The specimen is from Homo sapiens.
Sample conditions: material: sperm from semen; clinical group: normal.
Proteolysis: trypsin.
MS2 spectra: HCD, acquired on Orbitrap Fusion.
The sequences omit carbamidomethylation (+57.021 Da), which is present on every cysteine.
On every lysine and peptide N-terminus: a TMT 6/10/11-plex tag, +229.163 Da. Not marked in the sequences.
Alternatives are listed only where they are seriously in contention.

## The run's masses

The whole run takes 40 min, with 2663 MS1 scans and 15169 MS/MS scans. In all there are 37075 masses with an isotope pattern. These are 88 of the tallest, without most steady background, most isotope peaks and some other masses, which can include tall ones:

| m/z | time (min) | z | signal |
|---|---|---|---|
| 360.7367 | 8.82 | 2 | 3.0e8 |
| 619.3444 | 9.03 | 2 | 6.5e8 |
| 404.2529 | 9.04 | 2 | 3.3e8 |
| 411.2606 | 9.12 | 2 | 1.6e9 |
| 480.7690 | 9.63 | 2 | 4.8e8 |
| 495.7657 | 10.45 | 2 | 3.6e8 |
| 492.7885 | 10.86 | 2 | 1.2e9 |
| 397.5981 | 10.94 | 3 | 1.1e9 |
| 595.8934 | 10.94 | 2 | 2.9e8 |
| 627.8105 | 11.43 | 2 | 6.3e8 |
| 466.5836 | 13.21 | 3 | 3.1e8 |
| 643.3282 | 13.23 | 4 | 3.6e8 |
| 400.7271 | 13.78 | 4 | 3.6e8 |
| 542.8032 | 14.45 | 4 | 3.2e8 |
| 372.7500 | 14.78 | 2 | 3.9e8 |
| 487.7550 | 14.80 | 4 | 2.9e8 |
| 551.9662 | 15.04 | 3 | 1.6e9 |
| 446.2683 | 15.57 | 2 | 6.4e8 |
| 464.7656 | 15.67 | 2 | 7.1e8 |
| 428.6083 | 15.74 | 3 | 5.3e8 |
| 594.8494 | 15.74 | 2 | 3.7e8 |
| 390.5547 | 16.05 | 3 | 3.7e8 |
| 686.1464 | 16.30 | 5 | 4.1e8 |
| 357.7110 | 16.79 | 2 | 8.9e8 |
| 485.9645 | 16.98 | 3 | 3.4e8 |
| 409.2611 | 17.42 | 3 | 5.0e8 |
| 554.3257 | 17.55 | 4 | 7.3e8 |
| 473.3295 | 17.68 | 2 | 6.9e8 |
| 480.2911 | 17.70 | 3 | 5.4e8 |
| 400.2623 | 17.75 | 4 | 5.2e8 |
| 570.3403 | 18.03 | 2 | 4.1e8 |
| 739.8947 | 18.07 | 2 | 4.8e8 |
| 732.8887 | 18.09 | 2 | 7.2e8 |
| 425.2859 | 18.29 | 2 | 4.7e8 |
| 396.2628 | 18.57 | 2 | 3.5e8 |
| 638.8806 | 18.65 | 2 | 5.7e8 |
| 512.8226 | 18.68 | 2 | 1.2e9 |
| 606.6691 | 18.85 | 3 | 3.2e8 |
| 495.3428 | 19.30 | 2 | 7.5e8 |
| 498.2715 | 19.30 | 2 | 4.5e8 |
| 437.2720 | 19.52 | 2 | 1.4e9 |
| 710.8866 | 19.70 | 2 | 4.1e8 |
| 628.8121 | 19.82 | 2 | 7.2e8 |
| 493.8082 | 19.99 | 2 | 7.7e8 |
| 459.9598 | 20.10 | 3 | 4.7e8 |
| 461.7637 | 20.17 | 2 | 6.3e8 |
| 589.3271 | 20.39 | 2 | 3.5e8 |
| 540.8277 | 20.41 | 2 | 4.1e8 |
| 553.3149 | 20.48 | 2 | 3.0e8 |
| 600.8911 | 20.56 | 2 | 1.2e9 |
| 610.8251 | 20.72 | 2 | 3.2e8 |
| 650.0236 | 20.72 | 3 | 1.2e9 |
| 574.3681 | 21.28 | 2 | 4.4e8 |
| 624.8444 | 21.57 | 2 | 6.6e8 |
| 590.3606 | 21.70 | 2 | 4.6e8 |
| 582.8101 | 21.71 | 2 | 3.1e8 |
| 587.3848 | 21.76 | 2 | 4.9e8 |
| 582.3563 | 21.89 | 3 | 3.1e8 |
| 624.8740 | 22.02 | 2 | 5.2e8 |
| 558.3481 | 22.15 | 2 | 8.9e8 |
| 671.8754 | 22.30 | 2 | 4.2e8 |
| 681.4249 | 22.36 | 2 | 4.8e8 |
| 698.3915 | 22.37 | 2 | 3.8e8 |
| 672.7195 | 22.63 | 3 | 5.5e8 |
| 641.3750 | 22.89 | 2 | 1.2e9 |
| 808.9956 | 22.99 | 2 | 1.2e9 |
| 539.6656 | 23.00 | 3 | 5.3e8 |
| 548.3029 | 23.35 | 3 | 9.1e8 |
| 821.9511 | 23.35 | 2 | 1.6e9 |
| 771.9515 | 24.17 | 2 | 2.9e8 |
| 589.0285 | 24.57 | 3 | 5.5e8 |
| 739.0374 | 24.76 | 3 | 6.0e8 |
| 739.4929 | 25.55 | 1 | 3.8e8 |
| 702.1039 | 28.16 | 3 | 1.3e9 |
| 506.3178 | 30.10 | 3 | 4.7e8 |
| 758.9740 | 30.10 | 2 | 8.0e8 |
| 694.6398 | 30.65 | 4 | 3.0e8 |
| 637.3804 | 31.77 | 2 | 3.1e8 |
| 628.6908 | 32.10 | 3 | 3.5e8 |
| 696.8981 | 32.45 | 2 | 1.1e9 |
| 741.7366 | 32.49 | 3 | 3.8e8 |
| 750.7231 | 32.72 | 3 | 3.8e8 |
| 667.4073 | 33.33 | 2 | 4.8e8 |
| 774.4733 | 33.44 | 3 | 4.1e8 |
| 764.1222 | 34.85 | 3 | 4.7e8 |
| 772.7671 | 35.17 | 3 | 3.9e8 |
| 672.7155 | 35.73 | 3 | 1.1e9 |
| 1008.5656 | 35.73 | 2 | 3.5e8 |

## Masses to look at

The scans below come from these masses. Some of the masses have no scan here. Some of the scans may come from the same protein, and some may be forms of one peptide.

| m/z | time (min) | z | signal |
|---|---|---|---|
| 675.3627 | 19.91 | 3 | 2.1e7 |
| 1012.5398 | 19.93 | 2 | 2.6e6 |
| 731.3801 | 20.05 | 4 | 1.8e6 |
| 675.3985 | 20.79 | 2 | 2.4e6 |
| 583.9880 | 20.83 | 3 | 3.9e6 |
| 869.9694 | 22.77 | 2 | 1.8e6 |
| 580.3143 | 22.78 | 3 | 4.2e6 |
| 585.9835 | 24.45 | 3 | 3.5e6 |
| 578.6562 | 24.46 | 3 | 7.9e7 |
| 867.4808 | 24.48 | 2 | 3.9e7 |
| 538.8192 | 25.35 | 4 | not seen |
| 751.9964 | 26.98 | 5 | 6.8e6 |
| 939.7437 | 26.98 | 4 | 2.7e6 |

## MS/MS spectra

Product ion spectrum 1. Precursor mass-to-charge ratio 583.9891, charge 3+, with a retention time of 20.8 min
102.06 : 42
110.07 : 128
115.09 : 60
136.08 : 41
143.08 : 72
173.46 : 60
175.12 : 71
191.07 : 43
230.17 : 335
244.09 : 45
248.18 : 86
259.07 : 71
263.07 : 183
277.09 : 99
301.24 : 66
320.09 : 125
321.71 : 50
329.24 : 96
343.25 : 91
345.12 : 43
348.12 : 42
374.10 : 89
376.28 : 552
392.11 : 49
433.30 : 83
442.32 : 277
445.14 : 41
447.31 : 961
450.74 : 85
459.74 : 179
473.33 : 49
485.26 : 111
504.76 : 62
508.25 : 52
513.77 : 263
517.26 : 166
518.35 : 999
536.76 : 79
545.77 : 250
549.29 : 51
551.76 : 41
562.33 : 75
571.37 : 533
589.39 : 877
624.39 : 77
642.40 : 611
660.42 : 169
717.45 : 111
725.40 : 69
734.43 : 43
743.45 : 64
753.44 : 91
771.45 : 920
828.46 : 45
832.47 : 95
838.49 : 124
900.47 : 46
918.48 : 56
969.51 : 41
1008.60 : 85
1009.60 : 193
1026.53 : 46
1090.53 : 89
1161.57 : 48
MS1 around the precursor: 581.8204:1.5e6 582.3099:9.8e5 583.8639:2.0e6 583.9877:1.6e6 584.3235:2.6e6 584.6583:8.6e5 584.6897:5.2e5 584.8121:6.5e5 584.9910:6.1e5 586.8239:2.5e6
Peptide matches:
#1 LVEAEM[Oxidation]DGAAAAK | 99%
From: Outer dense fiber protein 2 (ODF2, Q5BJF6)
Fragment ions:
102.06: immonium E
115.09: int AA-CO
143.08: int AA
230.17: cleaved tag
244.09: int DGA
259.07: int EM[Oxidation]-H2O
263.07: int M[Oxidation]D
277.09: int EM[Oxidation]
320.09: int M[Oxidation]DG
343.25: b1
348.12: int AEM[Oxidation]
374.10: int EM[Oxidation]D-H2O
376.28: y1
392.11: int EM[Oxidation]D
442.32: b2
447.31: y2
518.35: y3
545.77: y9-H2O²⁺
571.37: b3
589.39: y4
624.39: b4-H2O
642.40: b4
660.42: y5
717.45: y6
743.45: a5
753.44: b5-H2O
771.45: b5
832.47: y7
900.47: b6-H2O
918.48: b6
969.51: b7-CH4SO
1026.53: b8-CH4SO
1090.53: b8
1161.57: b9

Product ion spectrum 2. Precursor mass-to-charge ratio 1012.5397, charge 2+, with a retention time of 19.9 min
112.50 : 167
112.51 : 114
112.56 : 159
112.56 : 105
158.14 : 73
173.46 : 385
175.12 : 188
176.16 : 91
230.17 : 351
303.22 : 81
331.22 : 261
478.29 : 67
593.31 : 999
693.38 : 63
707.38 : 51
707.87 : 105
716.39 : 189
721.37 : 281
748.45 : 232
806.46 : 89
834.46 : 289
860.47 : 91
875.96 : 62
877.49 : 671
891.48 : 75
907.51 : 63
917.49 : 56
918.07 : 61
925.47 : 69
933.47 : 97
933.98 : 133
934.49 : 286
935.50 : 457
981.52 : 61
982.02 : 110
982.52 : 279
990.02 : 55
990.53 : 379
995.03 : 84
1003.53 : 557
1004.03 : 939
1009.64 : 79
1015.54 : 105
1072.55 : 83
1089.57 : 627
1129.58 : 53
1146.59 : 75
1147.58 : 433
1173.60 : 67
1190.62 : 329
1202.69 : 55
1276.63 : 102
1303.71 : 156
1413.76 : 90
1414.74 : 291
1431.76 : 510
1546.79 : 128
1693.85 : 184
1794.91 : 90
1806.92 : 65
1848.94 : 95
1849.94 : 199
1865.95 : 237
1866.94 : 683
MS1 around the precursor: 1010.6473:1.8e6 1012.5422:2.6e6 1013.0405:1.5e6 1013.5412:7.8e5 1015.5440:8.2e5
Peptide matches:
#1 TFDQLTPDESKER | 99%
From: Reticulocalbin-1 (RCN1, Q15293)
Fragment ions:
175.12: y1
230.17: cleaved tag
303.22: a1
331.22: b1
478.29: b2
593.31: b3
693.38: a4
707.38: y10-H2O²⁺
707.87: y10-NH3²⁺
716.39: y10²⁺
721.37: b4
748.45: y4
806.46: a5
834.46: b5
860.47: y5-NH3
877.49: y5
907.51: a6
917.49: b6-H2O
925.47: b12²⁺
935.50: b6
1003.53: prec-H2O²⁺
1004.03: prec-NH3²⁺
1015.54: b7-NH3
1072.55: y7-NH3
1089.57: y7
1147.58: b8
1173.60: y8-NH3
1190.62: y8
1276.63: b9
1303.71: y9
1413.76: y10-H2O
1414.74: y10-NH3
1431.76: y10
1546.79: y11
1693.85: y12

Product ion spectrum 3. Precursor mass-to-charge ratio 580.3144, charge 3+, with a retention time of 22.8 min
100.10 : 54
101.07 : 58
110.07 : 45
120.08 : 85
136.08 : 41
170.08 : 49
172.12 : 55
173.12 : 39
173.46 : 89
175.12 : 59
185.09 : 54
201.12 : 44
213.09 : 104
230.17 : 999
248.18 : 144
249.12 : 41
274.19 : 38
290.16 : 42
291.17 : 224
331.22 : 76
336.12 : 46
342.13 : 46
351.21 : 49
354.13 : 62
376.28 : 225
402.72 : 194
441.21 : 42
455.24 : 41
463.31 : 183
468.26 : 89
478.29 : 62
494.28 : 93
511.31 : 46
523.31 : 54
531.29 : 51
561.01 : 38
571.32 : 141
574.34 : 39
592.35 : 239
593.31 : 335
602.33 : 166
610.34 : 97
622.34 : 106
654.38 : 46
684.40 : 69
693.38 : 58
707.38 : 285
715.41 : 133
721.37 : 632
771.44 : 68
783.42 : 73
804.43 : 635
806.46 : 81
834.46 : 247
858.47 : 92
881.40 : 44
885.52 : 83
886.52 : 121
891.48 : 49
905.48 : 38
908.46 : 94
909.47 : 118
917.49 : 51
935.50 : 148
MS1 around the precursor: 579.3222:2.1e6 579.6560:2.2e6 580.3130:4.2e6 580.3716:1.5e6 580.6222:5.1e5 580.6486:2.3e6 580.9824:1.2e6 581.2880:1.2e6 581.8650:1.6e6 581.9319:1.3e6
Against scan 2, this peptide measures about 285.14 Da lighter. Recurring here: scan 2's b1, b2, b3, b4, b5 and b6. Shifted by that mass: scan 2's y4 to 463.31 (y2 here), y5 to 592.35 (y3 here), y7 to 804.43 (y5 here), y8 to 905.48 (y6 here).
Peptide matches:
#1 TFDQLTPDESK | 99%
From: Reticulocalbin-1 (RCN1, Q15293)
Fragment ions:
101.07: immonium Q
120.08: immonium F
185.09: int PD-CO
213.09: int PD
230.17: cleaved tag
331.22: b1
342.13: int PDE
376.28: y1
402.72: y5²⁺
463.31: y2
478.29: b2
574.34: y3-H2O
592.35: y3
593.31: b3
693.38: a4
707.38: y4
721.37: b4
804.43: y5
806.46: a5
834.46: b5
905.48: y6
917.49: b6-H2O
935.50: b6

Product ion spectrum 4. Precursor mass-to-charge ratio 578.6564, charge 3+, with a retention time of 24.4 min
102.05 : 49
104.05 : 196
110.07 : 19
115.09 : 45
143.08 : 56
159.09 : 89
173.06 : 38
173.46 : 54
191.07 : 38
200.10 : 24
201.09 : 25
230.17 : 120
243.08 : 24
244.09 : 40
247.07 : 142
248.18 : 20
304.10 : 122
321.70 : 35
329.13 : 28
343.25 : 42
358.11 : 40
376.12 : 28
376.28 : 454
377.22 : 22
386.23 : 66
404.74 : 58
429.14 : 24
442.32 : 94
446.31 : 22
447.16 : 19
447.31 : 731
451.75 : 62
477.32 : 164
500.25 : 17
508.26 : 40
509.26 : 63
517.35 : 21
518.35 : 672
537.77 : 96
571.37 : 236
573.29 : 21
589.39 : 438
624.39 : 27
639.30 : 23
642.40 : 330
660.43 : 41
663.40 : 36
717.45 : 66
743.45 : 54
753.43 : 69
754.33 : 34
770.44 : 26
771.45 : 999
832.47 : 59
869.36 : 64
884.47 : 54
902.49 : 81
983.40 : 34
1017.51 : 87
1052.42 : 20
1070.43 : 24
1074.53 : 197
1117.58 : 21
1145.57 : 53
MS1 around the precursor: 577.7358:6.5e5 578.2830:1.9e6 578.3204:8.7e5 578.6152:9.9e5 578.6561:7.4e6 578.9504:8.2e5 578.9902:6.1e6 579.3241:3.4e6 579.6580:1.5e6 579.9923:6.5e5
Relative to scan 1, this peptide measures about 16.00 Da lighter. Shared peaks include scan 1's b5, y1, y2, y3, y4, y5, y6 and y7. Moved by the same mass: scan 1's b6 to 902.49, b8 to 1074.53, b9 to 1145.57.
Peptide matches:
#1 LVEAEMDGAAAAK | 99%
From: Outer dense fiber protein 2 (ODF2, Q5BJF6)
Fragment ions:
102.05: immonium E
104.05: immonium M
115.09: int AA-CO
143.08: int AA
173.06: int DG
200.10: int GAA
201.09: int EA
230.17: cleaved tag
244.09: int DGA
247.07: int MD
304.10: int MDG
343.25: b1
358.11: int EMD-H2O
376.12: int EMD
376.28: y1
442.32: b2
447.16: int AEMD
447.31: y2
518.35: y3
537.77: y9-H2O²⁺
571.37: b3
589.39: y4
624.39: b4-H2O
642.40: b4
660.43: y5
717.45: y6
743.45: a5
753.43: b5-H2O
771.45: b5
832.47: y7
884.47: b6-H2O
902.49: b6
1017.51: b7
1074.53: b8
1117.58: a9
1145.57: b9

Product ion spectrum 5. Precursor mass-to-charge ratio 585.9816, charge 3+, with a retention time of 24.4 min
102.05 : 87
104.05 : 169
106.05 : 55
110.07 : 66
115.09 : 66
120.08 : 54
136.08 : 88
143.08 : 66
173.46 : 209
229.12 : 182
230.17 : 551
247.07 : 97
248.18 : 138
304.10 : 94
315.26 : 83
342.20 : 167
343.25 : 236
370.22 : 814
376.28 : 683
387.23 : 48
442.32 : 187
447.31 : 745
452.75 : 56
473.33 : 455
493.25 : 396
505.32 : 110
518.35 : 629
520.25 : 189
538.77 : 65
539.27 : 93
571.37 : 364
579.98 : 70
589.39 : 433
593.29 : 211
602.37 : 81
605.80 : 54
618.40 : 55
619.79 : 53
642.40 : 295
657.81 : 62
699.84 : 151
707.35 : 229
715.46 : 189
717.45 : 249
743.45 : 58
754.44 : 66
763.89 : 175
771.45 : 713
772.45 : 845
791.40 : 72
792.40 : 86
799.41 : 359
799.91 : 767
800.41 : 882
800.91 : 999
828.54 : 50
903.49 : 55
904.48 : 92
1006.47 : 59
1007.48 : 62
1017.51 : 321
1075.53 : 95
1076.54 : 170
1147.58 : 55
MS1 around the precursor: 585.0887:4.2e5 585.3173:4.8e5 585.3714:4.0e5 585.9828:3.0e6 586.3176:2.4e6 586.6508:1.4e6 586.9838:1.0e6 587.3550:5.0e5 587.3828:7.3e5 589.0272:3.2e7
Relative to scan 4, this peptide measures about 21.98 Da heavier. Recurring here: that scan's b3, b4, b5, y1, y2, y3, y4 and y6.
Peptide matches:
#1 LVEAEMDGAAAAK plus a sodium ion in place of a proton (+21.982 Da), site not determined | 90%
From: Outer dense fiber protein 2 (ODF2, Q5BJF6)
Fragment ions:
102.05: immonium E
104.05: immonium M
230.17: cleaved tag
315.26: a1
343.25: b1
376.28: y1
442.32: b2
447.31: y2
493.25: y8²⁺
518.35: y3
571.37: b3
579.98: prec-H2O³⁺
589.39: y4
593.29: y10²⁺
642.40: b4
657.81: y11²⁺
707.35: y12²⁺
717.45: y6
743.45: a5
771.45: b5

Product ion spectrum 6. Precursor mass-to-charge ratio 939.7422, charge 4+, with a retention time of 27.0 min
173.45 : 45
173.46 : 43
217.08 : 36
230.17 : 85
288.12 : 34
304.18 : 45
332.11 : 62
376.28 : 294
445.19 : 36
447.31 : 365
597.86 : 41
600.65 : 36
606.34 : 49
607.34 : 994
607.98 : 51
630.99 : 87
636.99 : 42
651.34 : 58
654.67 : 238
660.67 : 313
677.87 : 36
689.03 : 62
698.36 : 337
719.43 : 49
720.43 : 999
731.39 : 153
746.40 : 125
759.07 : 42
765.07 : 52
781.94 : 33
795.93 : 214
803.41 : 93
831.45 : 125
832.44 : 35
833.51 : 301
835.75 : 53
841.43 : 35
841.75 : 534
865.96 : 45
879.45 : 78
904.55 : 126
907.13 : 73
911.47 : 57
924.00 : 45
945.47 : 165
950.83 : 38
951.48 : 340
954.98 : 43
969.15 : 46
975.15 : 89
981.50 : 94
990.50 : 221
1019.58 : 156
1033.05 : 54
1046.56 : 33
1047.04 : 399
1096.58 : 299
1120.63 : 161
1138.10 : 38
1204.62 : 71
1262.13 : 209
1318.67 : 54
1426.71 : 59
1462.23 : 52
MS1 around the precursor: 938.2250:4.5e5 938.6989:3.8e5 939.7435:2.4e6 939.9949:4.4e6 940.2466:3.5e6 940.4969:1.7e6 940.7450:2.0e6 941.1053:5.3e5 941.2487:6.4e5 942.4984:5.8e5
Peptide matches:
#1 LKENNHCHVACSALVTDDLTDAIICAK | 99%
From: Lysozyme-like protein 2 (LYZL2, Q7Z4W2)
Fragment ions:
217.08: int TD
230.17: cleaved tag
288.12: int TDA
304.18: y3²⁺
332.11: int TDD
376.28: y1
445.19: int TDDL
447.31: y2
597.86: b6²⁺
607.34: y3
607.98: b11³⁺
636.99: b12³⁺
660.67: b13³⁺
677.87: b7²⁺
698.36: b14³⁺
720.43: y4
731.39: b15³⁺
746.40: b8²⁺
765.07: b16³⁺
795.93: b9²⁺
803.41: b17³⁺
831.45: b10²⁺
832.44: y13²⁺
833.51: y5
841.75: b18³⁺
879.45: b19³⁺
904.55: y6
911.47: b11²⁺
951.48: b21³⁺
954.98: b12²⁺
975.15: b22³⁺
981.50: b13-H2O²⁺
990.50: b13²⁺
1019.58: y7
1047.04: b14²⁺
1096.58: b15²⁺
1120.63: y8
1138.10: b16-H2O²⁺
1204.62: b17²⁺
1262.13: b18²⁺
1318.67: b19²⁺
1426.71: b21²⁺
1462.23: b22²⁺

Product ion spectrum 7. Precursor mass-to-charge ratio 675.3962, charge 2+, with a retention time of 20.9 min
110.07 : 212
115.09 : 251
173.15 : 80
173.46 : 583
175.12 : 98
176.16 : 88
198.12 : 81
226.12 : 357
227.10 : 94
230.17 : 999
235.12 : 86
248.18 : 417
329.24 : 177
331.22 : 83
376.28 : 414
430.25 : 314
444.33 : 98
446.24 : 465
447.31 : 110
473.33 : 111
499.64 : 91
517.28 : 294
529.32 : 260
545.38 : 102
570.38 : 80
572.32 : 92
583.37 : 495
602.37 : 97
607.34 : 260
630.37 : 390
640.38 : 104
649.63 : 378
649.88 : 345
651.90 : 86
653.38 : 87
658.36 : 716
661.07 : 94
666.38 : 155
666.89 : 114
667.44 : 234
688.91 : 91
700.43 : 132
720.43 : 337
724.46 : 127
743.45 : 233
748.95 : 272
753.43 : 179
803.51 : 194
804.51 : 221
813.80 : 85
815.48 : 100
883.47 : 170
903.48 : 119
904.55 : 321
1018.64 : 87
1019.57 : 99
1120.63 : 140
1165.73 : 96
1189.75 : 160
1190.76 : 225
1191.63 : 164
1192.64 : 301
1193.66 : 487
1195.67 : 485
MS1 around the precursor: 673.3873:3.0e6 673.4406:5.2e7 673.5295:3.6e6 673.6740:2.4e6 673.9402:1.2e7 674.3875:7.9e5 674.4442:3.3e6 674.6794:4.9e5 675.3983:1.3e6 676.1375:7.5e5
Against scan 6, this peptide measures about 2406.16 Da lighter. Recurring here: scan 6's y1, y2, y3, y4, y6 and y7.
Peptide matches:
#1 TDAIICAK | 99%
From: Lysozyme-like protein 2 (LYZL2, Q7Z4W2)
Fragment ions:
230.17: cleaved tag
331.22: b1
376.28: y1
446.24: b2
447.31: y2
517.28: b3
602.37: a4
607.34: y3
630.37: b4
666.89: prec-NH3²⁺
720.43: y4
743.45: b5
903.48: b6
904.55: y6
1019.57: y7

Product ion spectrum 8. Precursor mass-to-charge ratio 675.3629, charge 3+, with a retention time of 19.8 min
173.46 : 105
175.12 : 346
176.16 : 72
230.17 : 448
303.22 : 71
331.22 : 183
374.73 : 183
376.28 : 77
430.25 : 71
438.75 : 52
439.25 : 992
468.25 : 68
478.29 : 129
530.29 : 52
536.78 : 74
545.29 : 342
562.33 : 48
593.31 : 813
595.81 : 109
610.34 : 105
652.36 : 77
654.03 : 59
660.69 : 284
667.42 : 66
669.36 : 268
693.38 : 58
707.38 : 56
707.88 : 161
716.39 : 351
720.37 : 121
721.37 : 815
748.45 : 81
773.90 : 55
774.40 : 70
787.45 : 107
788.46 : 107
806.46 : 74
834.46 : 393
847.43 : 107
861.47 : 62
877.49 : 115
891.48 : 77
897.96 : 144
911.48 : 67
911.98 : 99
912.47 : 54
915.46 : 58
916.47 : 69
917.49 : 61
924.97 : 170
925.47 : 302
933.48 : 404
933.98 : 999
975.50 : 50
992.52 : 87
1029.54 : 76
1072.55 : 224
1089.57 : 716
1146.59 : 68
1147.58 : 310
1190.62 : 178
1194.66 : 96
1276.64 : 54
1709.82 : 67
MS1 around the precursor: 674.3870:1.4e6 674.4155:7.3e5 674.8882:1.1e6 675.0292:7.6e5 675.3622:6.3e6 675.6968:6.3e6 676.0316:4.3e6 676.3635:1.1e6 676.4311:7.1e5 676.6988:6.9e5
Same neutral mass as scan 2, at another charge and at about the same time. Shared peaks include that scan's b8, b9, y1, y4, y5, y7, y8 and y10²⁺.
Peptide matches:
#1 TFDQLTPDESKER | 99%
From: Reticulocalbin-1 (RCN1, Q15293)
Fragment ions:
175.12: y1
230.17: cleaved tag
303.22: a1
331.22: b1
374.73: y4²⁺
430.25: y5-H2O²⁺
439.25: y5²⁺
478.29: b2
536.78: y7-NH3²⁺
545.29: y7²⁺
593.31: b3
595.81: y8²⁺
652.36: y9²⁺
669.36: prec-H2O³⁺
693.38: a4
707.38: y10-H2O²⁺
707.88: y10-NH3²⁺
716.39: y10²⁺
721.37: b4
748.45: y4
773.90: y11²⁺
774.40: y11²⁺ M+1
806.46: a5
834.46: b5
847.43: y12²⁺
877.49: y5
915.46: int PDESKE
917.49: b6-H2O
975.50: y6-NH3
992.52: y6
1072.55: y7-NH3
1089.57: y7
1147.58: b8
1190.62: y8
1276.64: b9

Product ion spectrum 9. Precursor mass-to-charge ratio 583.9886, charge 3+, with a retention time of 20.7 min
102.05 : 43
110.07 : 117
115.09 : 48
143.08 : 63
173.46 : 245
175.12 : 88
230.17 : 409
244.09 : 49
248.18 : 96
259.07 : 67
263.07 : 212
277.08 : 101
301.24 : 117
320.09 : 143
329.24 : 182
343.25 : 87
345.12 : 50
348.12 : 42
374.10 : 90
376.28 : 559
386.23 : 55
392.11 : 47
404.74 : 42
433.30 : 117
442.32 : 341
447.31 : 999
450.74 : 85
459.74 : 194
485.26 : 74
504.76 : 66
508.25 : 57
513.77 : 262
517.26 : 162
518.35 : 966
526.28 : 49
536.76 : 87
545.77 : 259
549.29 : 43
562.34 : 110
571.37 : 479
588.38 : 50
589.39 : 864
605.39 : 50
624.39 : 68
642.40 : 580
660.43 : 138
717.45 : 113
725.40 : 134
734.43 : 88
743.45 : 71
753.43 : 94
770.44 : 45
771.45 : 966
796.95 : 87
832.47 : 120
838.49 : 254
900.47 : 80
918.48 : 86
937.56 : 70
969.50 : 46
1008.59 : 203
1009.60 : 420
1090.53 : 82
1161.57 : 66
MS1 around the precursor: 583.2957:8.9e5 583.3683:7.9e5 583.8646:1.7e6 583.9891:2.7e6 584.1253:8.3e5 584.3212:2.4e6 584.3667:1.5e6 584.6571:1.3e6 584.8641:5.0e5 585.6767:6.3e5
Same precursor as scan 1 and at about the same time. Shared peaks include that scan's b9, y1, y2, y3, y4, y5, y6 and y7.
Peptide matches:
#1 LVEAEM[Oxidation]DGAAAAK | 99%
From: Outer dense fiber protein 2 (ODF2, Q5BJF6)
Fragment ions:
102.05: immonium E
115.09: int AA-CO
143.08: int AA
230.17: cleaved tag
244.09: int DGA
259.07: int EM[Oxidation]-H2O
263.07: int M[Oxidation]D
277.08: int EM[Oxidation]
320.09: int M[Oxidation]DG
343.25: b1
348.12: int AEM[Oxidation]
374.10: int EM[Oxidation]D-H2O
376.28: y1
392.11: int EM[Oxidation]D
442.32: b2
447.31: y2
518.35: y3
571.37: b3
589.39: y4
624.39: b4-H2O
642.40: b4
660.43: y5
717.45: y6
743.45: a5
753.43: b5-H2O
771.45: b5
832.47: y7
900.47: b6-H2O
918.48: b6
969.50: b7-CH4SO
1090.53: b8
1161.57: b9

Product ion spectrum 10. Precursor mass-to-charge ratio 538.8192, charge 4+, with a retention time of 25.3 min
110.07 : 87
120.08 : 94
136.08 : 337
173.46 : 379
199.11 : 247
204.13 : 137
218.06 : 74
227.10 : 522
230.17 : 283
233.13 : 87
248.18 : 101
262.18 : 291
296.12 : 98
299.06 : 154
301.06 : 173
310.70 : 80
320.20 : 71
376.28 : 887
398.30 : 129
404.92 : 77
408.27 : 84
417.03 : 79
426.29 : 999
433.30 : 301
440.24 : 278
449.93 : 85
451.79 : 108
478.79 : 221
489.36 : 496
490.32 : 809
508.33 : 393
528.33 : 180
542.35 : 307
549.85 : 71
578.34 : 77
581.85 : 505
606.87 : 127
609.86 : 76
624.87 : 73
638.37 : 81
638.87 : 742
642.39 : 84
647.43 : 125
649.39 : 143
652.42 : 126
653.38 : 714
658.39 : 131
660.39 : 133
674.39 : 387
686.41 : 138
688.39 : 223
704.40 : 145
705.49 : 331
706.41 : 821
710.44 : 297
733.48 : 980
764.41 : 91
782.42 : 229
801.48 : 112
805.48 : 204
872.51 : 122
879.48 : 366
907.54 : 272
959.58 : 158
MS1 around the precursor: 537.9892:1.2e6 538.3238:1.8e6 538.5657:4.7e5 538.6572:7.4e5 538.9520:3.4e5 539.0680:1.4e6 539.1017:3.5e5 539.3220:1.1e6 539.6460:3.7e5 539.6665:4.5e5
Peptide matches:
#1 KIDSLM[Oxidation]NAVGCLK | 99%
From: Outer dense fiber protein 2 (ODF2, Q5BJF6)
Fragment ions:
230.17: cleaved tag
376.28: y1
408.27: b3²⁺
451.79: b4²⁺
489.36: y2
508.33: b5²⁺
581.85: b6²⁺
638.87: b7²⁺
649.39: y3
674.39: b8²⁺
706.41: y4
805.48: y5

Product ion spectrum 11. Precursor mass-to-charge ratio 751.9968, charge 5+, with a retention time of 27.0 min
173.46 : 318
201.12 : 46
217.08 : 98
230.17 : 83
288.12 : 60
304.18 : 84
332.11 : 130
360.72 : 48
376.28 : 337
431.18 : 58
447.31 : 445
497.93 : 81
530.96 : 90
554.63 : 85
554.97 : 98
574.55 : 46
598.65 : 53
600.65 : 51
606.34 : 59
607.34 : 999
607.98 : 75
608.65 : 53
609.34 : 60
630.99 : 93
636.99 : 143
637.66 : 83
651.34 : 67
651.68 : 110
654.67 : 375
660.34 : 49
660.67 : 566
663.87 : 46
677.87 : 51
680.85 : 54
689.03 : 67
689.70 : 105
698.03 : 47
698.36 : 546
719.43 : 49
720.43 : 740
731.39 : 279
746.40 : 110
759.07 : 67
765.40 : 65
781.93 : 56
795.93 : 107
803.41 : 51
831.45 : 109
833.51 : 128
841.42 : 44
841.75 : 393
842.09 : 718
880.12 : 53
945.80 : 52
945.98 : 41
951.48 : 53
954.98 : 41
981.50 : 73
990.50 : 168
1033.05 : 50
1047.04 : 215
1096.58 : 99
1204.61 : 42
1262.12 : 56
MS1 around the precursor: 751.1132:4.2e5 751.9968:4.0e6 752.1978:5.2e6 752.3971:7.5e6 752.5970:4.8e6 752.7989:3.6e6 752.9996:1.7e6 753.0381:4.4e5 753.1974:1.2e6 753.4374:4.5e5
The same neutral mass as scan 6, at another charge and at about the same time. Shared peaks include scan 6's b18³⁺, b21³⁺, y1, y2, y3, y3²⁺, y4 and y5.
Peptide matches:
#1 LKENNHCHVACSALVTDDLTDAIICAK | 99%
From: Lysozyme-like protein 2 (LYZL2, Q7Z4W2)
Fragment ions:
201.12: int VT
217.08: int TD
230.17: cleaved tag
288.12: int TDA
304.18: y3²⁺
332.11: int TDD
360.72: y4²⁺
376.28: y1
431.18: int VTDD
447.31: y2
497.93: b8³⁺
530.96: b9³⁺
554.63: b10³⁺
554.97: b10³⁺ M+1
607.34: y3
607.98: b11³⁺
636.99: b12³⁺
660.67: b13³⁺
677.87: b7²⁺
698.36: b14³⁺
720.43: y4
731.39: b15³⁺
746.40: b8²⁺
795.93: b9²⁺
803.41: b17³⁺
831.45: b10²⁺
833.51: y5
841.75: b18³⁺
842.09: b18³⁺ M+1
945.98: b12-H2O²⁺
951.48: b21³⁺
954.98: b12²⁺
981.50: b13-H2O²⁺
990.50: b13²⁺
1047.04: b14²⁺
1096.58: b15²⁺
1204.61: b17²⁺
1262.12: b18²⁺

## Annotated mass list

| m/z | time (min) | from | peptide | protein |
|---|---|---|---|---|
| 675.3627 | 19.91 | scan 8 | TFDQLTPDESKER | RCN1 |
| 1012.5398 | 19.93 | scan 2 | TFDQLTPDESKER | RCN1 |
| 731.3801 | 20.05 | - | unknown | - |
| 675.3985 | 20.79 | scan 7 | TDAIICAK | LYZL2 |
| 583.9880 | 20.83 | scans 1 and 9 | LVEAEM[Oxidation]DGAAAAK | ODF2 |
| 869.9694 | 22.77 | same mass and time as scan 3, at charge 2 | TFDQLTPDESK | RCN1 |
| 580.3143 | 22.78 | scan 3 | TFDQLTPDESK | RCN1 |
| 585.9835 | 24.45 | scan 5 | LVEAEMDGAAAAK and a sodium ion in place of a proton (+21.982 Da), position not fixed by the fragments | ODF2 |
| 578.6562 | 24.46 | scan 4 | LVEAEMDGAAAAK | ODF2 |
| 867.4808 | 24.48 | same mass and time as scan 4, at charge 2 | LVEAEMDGAAAAK | ODF2 |
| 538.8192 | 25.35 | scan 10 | KIDSLM[Oxidation]NAVGCLK | ODF2 |
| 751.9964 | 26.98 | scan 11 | LKENNHCHVACSALVTDDLTDAIICAK | LYZL2 |
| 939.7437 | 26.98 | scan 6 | LKENNHCHVACSALVTDDLTDAIICAK | LYZL2 |

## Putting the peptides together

- Scans 1, 4, 5, 9 and 10: 2 peptides of Outer dense fiber protein 2 (ODF2, Q5BJF6). These scans cover residues 126-138 and 211-223 of its 829 residues.
- Scans 2, 3 and 8: 2 peptides of Reticulocalbin-1 (RCN1, Q15293). These scans cover residues 71-83 of its 331 residues.
- Scans 6, 7 and 11: 2 peptides of Lysozyme-like protein 2 (LYZL2, Q7Z4W2). These scans cover residues 88-114 of its 148 residues.